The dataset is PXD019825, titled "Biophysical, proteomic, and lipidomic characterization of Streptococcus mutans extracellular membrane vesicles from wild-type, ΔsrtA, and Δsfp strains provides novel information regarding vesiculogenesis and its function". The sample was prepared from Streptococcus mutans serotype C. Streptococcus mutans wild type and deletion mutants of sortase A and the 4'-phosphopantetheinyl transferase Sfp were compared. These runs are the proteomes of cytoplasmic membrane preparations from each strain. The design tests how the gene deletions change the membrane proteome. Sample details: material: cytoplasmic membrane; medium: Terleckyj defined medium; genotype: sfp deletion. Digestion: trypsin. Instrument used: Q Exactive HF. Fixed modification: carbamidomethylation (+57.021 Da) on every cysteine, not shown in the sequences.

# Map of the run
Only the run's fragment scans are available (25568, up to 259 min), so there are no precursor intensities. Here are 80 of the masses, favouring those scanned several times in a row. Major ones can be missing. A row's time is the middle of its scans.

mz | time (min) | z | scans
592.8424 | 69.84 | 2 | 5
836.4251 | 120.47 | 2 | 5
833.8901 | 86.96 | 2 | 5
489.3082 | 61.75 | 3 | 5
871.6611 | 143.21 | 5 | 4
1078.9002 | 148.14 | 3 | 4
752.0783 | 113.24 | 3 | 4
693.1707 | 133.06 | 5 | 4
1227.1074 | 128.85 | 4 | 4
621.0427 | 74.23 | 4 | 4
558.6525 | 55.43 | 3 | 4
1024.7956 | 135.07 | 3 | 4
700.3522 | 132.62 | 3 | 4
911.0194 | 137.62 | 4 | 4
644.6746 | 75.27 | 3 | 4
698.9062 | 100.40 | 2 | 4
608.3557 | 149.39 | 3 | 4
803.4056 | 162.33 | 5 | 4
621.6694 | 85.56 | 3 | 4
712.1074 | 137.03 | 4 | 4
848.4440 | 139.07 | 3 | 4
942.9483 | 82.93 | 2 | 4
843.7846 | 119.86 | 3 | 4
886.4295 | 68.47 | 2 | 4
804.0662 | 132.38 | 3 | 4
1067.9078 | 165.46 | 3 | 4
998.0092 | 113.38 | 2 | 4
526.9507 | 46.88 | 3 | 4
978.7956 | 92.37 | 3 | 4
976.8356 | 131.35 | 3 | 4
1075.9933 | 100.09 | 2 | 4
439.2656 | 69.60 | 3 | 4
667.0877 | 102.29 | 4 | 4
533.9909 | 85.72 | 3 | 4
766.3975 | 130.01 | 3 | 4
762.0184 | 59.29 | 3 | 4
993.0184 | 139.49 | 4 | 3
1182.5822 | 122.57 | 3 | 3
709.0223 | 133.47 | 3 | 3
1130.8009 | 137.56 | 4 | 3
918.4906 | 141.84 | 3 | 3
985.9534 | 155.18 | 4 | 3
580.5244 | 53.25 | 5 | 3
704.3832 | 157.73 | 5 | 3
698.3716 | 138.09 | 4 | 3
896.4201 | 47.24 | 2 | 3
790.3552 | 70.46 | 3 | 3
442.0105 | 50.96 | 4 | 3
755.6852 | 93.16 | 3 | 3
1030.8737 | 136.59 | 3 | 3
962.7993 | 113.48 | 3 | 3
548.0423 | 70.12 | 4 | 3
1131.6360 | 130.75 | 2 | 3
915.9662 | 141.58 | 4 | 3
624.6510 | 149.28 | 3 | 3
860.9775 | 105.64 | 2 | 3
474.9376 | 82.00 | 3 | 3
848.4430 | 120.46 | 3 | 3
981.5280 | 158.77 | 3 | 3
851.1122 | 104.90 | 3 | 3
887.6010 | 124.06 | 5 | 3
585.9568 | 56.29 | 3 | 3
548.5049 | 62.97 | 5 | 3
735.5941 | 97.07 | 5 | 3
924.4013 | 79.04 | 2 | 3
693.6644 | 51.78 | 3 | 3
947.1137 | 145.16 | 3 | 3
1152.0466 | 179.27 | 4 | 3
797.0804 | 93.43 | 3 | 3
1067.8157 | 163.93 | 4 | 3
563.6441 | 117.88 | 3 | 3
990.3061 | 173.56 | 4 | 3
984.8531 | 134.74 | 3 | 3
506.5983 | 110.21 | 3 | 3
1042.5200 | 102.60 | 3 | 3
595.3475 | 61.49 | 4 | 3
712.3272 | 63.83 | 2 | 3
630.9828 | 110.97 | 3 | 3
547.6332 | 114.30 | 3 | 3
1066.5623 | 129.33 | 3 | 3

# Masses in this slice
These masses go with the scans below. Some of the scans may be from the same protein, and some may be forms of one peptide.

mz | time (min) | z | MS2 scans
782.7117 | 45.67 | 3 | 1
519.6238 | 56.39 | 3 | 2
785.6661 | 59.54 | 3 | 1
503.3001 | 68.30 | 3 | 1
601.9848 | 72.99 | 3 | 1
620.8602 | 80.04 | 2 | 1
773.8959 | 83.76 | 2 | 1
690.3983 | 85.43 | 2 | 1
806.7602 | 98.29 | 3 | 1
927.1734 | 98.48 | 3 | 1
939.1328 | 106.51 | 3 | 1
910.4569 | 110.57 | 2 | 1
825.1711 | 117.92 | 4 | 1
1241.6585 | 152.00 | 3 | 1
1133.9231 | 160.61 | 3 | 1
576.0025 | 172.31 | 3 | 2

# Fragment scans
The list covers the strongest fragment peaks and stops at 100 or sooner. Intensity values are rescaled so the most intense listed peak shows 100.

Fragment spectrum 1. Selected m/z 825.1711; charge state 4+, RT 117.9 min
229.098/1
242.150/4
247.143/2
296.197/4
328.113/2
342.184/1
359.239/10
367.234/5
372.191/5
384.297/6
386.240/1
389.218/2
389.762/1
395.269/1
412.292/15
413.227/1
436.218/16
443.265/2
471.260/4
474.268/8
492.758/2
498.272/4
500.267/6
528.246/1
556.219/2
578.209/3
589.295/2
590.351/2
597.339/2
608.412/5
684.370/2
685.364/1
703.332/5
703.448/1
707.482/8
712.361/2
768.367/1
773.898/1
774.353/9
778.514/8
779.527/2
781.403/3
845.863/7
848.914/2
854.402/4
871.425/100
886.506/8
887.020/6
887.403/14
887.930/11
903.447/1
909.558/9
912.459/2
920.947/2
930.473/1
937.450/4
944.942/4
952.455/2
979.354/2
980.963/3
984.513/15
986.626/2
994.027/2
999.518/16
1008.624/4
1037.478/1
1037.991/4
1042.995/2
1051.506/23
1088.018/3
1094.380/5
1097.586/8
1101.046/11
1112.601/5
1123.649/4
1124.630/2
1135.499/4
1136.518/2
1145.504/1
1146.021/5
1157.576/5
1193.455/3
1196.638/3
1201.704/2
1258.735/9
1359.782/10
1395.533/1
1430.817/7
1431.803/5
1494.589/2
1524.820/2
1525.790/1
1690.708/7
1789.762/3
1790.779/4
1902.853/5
Identified fragments: no assignments
Best candidate: unidentified

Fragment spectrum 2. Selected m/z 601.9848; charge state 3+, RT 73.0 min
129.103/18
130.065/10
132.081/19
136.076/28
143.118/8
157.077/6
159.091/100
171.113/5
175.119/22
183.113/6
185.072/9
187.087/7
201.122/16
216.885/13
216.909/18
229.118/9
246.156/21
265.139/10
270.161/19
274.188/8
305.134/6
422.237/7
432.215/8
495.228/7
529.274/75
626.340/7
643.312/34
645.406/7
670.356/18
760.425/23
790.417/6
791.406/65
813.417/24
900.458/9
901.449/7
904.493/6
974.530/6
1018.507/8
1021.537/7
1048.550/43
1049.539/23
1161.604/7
Identified fragments:
| m/z | ion |
|---|---|
| 175.119 | y1 +R |
| 246.156 | y2 +A |
| 432.215 | y4 +GE |
| 529.274 | y5 +P |
| 265.139 | y5^2+ |
| 643.312 | y6 +N |
| 813.417 | y8 +GL |
| 900.458 | y9 +S |
| 791.406 | b7 |
| 904.493 | b8 +L |
| 1048.550 | b10 +SG |
| 1161.604 | b11 +L |
| 143.118 | internal-GL-28 |
| 171.113 | internal-GL |
| 183.113 | internal-LS-18 |
| 201.122 | internal-LS |
| 229.118 | internal-LD |
Best candidate: TRFGTLDLSGLNPGEAR
Conf.: 0.99
Protein: Pseudouridine synthase (rluB, Q8DSR0)

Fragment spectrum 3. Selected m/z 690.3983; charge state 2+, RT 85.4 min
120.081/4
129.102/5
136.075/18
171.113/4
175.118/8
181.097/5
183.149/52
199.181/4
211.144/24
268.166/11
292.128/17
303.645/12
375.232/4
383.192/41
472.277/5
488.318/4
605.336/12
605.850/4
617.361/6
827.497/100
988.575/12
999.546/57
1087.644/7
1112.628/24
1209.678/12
Identified fragments:
| m/z | ion |
|---|---|
| 175.118 | y1 +R |
| 375.232 | y3 +SL |
| 488.318 | y4 +I |
| 617.361 | y5 +E |
| 827.497 | y7 +PI |
| 999.546 | y9 +GD |
| 1112.628 | y10 +L |
| 1209.678 | y11 +P |
| 171.113 | b2 +VA |
| 268.166 | b3 +P |
| 183.149 | internal-PL-28 |
| 211.144 | internal-PL |
| 383.192 | internal-PLGD |
Best candidate: VAPLGDPIEISLR
Conf.: 0.99
Protein: Ferrous iron transport protein A (IGS65_005110, A0AAX1JZL0)

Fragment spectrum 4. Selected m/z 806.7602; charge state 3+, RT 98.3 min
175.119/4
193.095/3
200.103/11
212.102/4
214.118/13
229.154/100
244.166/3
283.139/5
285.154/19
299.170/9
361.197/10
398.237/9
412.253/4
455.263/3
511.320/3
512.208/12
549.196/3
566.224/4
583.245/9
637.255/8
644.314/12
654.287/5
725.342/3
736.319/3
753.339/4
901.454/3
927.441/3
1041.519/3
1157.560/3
Identified fragments:
| m/z | ion |
|---|---|
| 175.119 | y1 +R |
| 299.170 | b3 +QGL |
| 398.237 | b4 +V |
Best candidate: QGLVTLNGQMVTELATTVKSGDR
Conf.: 0.55
Protein: Pseudouridine synthase (rluB, Q8DSR0), if the peptide is right

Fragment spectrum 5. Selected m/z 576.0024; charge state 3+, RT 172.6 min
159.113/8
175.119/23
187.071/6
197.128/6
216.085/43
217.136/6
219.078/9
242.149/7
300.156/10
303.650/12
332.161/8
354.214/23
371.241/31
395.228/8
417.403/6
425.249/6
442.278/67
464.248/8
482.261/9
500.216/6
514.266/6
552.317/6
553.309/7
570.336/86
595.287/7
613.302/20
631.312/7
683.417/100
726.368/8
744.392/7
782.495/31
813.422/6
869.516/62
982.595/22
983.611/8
Identified fragments:
| m/z | ion |
|---|---|
| 175.119 | y1 +R |
| 371.241 | y3 +PV |
| 442.278 | y4 +A |
| 570.336 | y5 +Q |
| 683.417 | y6 +L |
| 782.495 | y7 +V |
| 869.516 | y8 +S |
| 982.595 | y9 +L |
| 187.071 | b2 +EG |
| 300.156 | b3 +L |
| 631.312 | b6 +LSM |
| 744.392 | b7 +L |
| 354.214 | y3-17 |
| 425.249 | y4-17 |
| 553.309 | y5-17 |
| 395.228 | b4-18 |
| 482.261 | b5-18 |
| 613.302 | b6-18 |
| 197.128 | internal-PV |
| 219.078 | internal-SM |
| 242.149 | internal-LQ |
| 332.161 | internal-LSM |
Best candidate: EGLLSMLLSVLQAPVR
Conf.: 0.99
Protein: Large ribosomal subunit protein uL10 (rplJ, Q8DUH2)

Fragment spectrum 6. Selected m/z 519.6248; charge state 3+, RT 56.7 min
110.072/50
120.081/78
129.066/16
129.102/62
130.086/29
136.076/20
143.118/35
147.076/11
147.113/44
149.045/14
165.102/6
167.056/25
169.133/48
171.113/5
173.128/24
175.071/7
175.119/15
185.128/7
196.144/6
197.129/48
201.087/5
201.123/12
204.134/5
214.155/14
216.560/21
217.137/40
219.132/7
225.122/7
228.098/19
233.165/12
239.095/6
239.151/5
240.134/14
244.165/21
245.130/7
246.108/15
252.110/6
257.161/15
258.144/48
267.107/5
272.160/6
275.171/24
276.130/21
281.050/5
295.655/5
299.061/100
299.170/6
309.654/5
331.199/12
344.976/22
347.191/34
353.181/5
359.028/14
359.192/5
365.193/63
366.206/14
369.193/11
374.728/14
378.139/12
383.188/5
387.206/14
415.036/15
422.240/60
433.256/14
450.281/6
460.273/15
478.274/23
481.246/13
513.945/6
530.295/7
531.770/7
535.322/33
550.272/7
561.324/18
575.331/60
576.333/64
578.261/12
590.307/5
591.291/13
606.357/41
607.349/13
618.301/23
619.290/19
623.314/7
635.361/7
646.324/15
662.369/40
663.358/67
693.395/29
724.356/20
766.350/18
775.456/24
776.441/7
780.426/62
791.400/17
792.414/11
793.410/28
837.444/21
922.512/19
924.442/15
Identified fragments: no assignments
Best candidate: unidentified
Some peaks fit a peptide that may have been co-isolated: QLQEHFLTTLAEK (3+, m/z 519.95): y1 147.113, y3 347.191, y4 460.273, y5 561.324, y6 662.369, y7 775.456

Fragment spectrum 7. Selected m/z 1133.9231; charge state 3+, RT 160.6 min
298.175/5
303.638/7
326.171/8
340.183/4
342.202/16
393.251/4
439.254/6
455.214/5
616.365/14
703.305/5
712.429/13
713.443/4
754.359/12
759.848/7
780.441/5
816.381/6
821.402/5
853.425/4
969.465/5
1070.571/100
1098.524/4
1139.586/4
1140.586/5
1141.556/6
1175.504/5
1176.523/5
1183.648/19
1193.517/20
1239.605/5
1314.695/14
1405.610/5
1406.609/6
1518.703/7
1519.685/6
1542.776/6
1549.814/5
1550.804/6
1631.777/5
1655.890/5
Identified fragments:
| m/z | ion |
|---|---|
| 616.365 | y6 |
| 1070.571 | y10 |
| 1183.648 | y11 +L |
| 1314.695 | y12 +M |
| 1655.890 | y15 +LDL |
| 821.402 | b7 |
| 1405.610 | b12 |
| 703.305 | b12^2+ |
| 1518.703 | b13 +L |
| 759.848 | b13^2+ |
| 1631.777 | b14 +I |
| 326.171 | internal-PDL |
| 342.202 | internal-DLI |
| 439.254 | internal-PDLI |
| 455.214 | internal-PELD |
| 1406.609 | b12 M+1 |
Best candidate: EALSKYEEENPDLIILDLMLPELDGLEVAK
Conf.: 0.90
Protein: Transcriptional regulatory protein WalR (covR, Q93MY4)

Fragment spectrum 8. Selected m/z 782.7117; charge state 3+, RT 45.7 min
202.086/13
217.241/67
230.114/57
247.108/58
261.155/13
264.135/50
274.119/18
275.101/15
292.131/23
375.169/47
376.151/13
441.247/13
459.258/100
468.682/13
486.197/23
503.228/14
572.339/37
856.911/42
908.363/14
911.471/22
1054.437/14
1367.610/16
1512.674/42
Identified fragments:
| m/z | ion |
|---|---|
| 261.155 | y2 +NK |
| 459.258 | y4 +PT |
| 572.339 | y5 +L |
| 911.471 | y8 +HSD |
| 1512.674 | y14 |
| 856.911 | y16^2+ +TV |
| 292.131 | b2 +QY |
| 441.247 | y4-18 |
| 274.119 | b2-18 |
| 275.101 | b2-17 |
| 375.169 | b3-18 |
| 376.151 | b3-17 |
| 503.228 | b4-18 |
| 264.135 | a2 |
| 230.114 | internal-TQ |
Best candidate: QYTQITVTGNEAEHSDLPTNK
Conf.: 0.90
Protein: Alpha/beta hydrolase (IGS65_008585, A0AAX1K294)

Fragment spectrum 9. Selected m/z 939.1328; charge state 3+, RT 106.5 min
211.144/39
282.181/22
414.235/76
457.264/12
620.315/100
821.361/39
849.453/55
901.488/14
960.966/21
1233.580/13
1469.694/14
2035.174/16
Identified fragments:
| m/z | ion |
|---|---|
| 620.315 | y5 |
| 849.453 | y7 +TK |
| 1469.694 | y13 |
| 821.361 | b7 |
| 1233.580 | b11 |
Best candidate: DSEFDKVIGLEIGADDYVTKPFSNR
Conf.: 0.60
Protein: Transcriptional regulatory protein WalR (covR, Q93MY4), if the peptide is right

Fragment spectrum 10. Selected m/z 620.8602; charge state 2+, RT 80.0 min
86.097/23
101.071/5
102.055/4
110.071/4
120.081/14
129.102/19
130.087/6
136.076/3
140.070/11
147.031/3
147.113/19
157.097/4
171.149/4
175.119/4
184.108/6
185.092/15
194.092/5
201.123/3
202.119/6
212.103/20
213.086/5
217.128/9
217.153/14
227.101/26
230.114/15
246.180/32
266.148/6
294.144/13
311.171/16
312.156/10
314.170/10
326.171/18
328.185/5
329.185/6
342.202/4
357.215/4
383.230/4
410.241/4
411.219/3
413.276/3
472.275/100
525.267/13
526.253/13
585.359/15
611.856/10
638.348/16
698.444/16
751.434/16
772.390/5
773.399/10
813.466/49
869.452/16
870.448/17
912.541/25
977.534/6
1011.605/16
Identified fragments:
| m/z | ion |
|---|---|
| 147.113 | y1 +K |
| 246.180 | y2 +V |
| 472.275 | y4 +PE |
| 585.359 | y5 +L |
| 698.444 | y6 +L |
| 813.466 | y7 +D |
| 912.541 | y8 +V |
| 1011.605 | y9 +V |
| 230.114 | b2 +QT |
| 329.185 | b3 +V |
| 129.102 | y1-18 |
| 130.087 | y1-17 |
| 357.215 | y3-18 |
| 212.103 | b2-18 |
| 213.086 | b2-17 |
| 311.171 | b3-18 |
| 312.156 | b3-17 |
| 410.241 | b4-18 |
| 411.219 | b4-17 |
| 525.267 | b5-18 |
| 526.253 | b5-17 |
| 638.348 | b6-18 |
| 751.434 | b7-18 |
| 977.534 | b9-18 |
| 101.071 | a1 |
| 202.119 | a2 |
| 611.856 | p-18^2+ |
| 201.123 | internal-TV |
| 227.101 | internal-PE |
| 314.170 | internal-VVD |
| 326.171 | internal-PEV |
| 328.185 | internal-VDL |
| 342.202 | internal-DLL |
| 86.097 | immonium L/I |
| 102.055 | immonium E |
Best candidate: QTVVDLLPEVK
Conf.: 0.99
Protein: Pseudouridine synthase (rluB, Q8DSR0)

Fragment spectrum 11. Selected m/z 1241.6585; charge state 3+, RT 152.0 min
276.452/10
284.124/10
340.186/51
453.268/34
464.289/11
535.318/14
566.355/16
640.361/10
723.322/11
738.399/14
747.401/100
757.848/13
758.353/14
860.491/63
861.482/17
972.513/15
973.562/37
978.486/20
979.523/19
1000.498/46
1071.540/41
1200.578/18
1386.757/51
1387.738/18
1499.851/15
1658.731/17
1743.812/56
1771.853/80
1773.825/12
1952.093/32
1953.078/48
Identified fragments:
| m/z | ion |
|---|---|
| 464.289 | y4 |
| 535.318 | y5 +A |
| 747.401 | y7 +PD |
| 860.491 | y8 +L |
| 973.562 | y9 +I |
| 1386.757 | y13 |
| 1499.851 | y14 +I |
| 1952.093 | y18 |
| 1000.498 | b9 |
| 1071.540 | b10 +A |
| 1200.578 | b11 +E |
| 757.848 | b14^2+ +ENA |
| 1658.731 | b16 +SG |
| 1771.853 | b17 +I |
| 284.124 | internal-PDA |
| 340.186 | internal-IPE |
| 453.268 | internal-IPEI |
| 566.355 | internal-PEIII |
| 758.353 | b14^2+ M+1 |
Best candidate: RTENIESAVAEENASGIPEIIIGDLQILPDAFVAK
Conf.: 0.90
Protein: Transcriptional regulatory protein WalR (covR, Q93MY4)

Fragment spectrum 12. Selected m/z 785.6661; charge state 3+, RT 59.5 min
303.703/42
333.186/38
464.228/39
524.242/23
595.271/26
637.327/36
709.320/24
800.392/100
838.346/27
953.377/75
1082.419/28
Identified fragments:
| m/z | ion |
|---|---|
| 333.186 | y3 +SAR |
| 464.228 | y4 +M |
| 595.271 | y5 +M |
| 709.320 | y6 +N |
| 838.346 | y7 +E |
| 953.377 | y8 +D |
| 1082.419 | y9 +E |
| 524.242 | b5 |
| 637.327 | b6 +I |
| 800.392 | b7 +Y |
Best candidate: TLGDHIYPDSSSEDENMMSAR
Conf.: 0.99
Protein: serine-type D-Ala-D-Ala carboxypeptidase (dacA, Q8DW26)

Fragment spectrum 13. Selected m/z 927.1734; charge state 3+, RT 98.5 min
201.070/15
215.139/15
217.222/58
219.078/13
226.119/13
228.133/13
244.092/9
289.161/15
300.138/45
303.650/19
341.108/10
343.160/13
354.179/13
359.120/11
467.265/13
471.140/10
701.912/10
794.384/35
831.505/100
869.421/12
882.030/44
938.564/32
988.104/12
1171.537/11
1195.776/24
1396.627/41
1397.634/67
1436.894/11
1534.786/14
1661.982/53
Identified fragments: no assignments
Best candidate: not identified

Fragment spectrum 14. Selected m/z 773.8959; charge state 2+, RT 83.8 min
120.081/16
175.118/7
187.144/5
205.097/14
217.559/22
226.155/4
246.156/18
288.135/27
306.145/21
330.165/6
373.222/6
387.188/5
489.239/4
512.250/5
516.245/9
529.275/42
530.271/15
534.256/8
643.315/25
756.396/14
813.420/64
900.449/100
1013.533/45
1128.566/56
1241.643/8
Compared with scan 2, this peptide measures about 257.16 Da lighter. Shared peaks include that scan's y1, y2, y5, y6, y8 and y9. Shifted by that mass: scan 2's b7 to 534.256 (b5 here).
Identified fragments:
| m/z | ion |
|---|---|
| 175.118 | y1 +R |
| 246.156 | y2 +A |
| 529.275 | y5 +PGE |
| 643.315 | y6 +N |
| 756.396 | y7 +L |
| 813.420 | y8 +G |
| 900.449 | y9 +S |
| 1013.533 | y10 +L |
| 1128.566 | y11 +D |
| 1241.643 | y12 +L |
| 205.097 | b2 +FG |
| 306.145 | b3 +T |
| 534.256 | b5 +LD |
| 512.250 | y5-17 |
| 288.135 | b3-18 |
| 516.245 | b5-18 |
| 330.165 | internal-TLD |
| 387.188 | internal-GTLD |
| 120.081 | immonium F |
Best candidate: FGTLDLSGLNPGEAR
Conf.: 0.99
Protein: Pseudouridine synthase (rluB, Q8DSR0)

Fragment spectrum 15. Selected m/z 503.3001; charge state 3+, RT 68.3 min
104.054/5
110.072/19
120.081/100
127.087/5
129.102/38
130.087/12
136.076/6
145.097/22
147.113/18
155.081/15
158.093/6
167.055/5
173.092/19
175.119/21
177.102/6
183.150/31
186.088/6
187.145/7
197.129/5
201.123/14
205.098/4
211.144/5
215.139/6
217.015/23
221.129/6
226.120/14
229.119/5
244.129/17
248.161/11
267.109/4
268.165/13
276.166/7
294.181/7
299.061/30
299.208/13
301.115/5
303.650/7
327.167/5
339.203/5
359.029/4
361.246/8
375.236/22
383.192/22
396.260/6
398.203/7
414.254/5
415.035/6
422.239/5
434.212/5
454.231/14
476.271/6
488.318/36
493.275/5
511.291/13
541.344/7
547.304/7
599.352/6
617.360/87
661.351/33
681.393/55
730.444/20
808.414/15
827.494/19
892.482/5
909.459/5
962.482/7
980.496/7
Compared with scan 3, the neutral mass is about 128.10 Da heavier. Recurring here: scan 3's y1, y3, y4, y5 and y7. Moved by the same mass: scan 3's b2 to 299.208 (b3 here), b3 to 396.260 (b4 here).
Identified fragments:
| m/z | ion |
|---|---|
| 175.119 | y1 +R |
| 375.236 | y3 +SL |
| 488.318 | y4 +I |
| 617.360 | y5 +E |
| 730.444 | y6 +I |
| 827.494 | y7 +P |
| 414.254 | y7^2+ |
| 299.208 | b3 +KVA |
| 396.260 | b4 +P |
| 681.393 | b7 +LGD |
| 158.093 | y1-17 |
| 599.352 | y5-18 |
| 211.144 | b2-17 |
| 268.165 | internal-VAP |
| 339.203 | internal-APLG |
| 383.192 | internal-PLGD |
Best candidate: KVAPLGDPIEISLR
Conf.: 0.99
Protein: Ferrous iron transport protein A (IGS65_005110, A0AAX1JZL0)
Looks chimeric with: ATAATLATFNADLTK (3+, m/z 503.60): y1 147.113, b2 173.092, b3 244.129, y2 248.161, y3 361.246, y4 476.271, y5 547.304, y6 661.351, y7 808.414

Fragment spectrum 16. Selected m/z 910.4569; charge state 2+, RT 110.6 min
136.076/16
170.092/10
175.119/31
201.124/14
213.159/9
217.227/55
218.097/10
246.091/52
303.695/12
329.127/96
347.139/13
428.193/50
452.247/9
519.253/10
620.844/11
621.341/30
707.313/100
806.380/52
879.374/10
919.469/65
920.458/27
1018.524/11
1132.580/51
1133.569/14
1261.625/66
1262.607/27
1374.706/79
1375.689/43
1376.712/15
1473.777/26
Identified fragments:
| m/z | ion |
|---|---|
| 175.119 | y1 +R |
| 519.253 | y4 +ENT |
| 707.313 | y6 +GM |
| 806.380 | y7 +V |
| 919.469 | y8 +L |
| 1132.580 | y10 +NV |
| 1261.625 | y11 +E |
| 1374.706 | y12 +I |
| 1473.777 | y13 +V |
| 246.091 | b2 +NM |
| 347.139 | b3 +T |
| 329.127 | b3-18 |
| 428.193 | b4-18 |
| 218.097 | a2 |
| 201.124 | internal-TV |
| 213.159 | internal-VI |
Best candidate: NMTVIENVLVGMENTR
Conf.: 0.99
Protein: ABC transporter ATP-binding protein (IGS65_000435, A0AAX1K376)

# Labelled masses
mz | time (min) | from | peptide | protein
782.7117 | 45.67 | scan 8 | QYTQITVTGNEAEHSDLPTNK | Alpha/beta hydrolase (A0AAX1K294)
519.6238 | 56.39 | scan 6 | not assigned | -
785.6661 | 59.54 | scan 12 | TLGDHIYPDSSSEDENMMSAR | dacA
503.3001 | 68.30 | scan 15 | KVAPLGDPIEISLR | Ferrous iron transport protein A (A0AAX1JZL0)
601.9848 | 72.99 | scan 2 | TRFGTLDLSGLNPGEAR | rluB
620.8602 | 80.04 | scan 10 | QTVVDLLPEVK | rluB
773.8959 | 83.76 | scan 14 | FGTLDLSGLNPGEAR | rluB
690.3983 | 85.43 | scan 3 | VAPLGDPIEISLR | Ferrous iron transport protein A (A0AAX1JZL0)
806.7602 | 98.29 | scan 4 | QGLVTLNGQMVTELATTVKSGDR (uncertain) | rluB, if the peptide is right
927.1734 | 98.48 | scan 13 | not assigned | -
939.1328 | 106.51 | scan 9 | DSEFDKVIGLEIGADDYVTKPFSNR (uncertain) | covR, if the peptide is right
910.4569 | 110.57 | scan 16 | NMTVIENVLVGMENTR | ABC transporter ATP-binding protein (A0AAX1K376)
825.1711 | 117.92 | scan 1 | not assigned | -
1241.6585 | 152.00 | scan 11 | RTENIESAVAEENASGIPEIIIGDLQILPDAFVAK | covR
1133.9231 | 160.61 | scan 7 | EALSKYEEENPDLIILDLMLPELDGLEVAK | covR
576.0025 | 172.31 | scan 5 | EGLLSMLLSVLQAPVR | rplJ

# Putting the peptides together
- Scans 2, 10 and 14: 3 peptides of Pseudouridine synthase (rluB, Q8DSR0). These scans cover residues 81-91 and 206-222 of its 240 residues. Scan 4 may belong here too.
- Scans 3 and 15: 2 peptides of Ferrous iron transport protein A (IGS65_005110, A0AAX1JZL0). These scans cover residues 120-133 of its 158 residues.
- Scans 7 and 11: 2 peptides of Transcriptional regulatory protein WalR (covR, Q93MY4). These scans cover residues 36-65 and 118-152 of its 235 residues. Scan 9 may belong here too.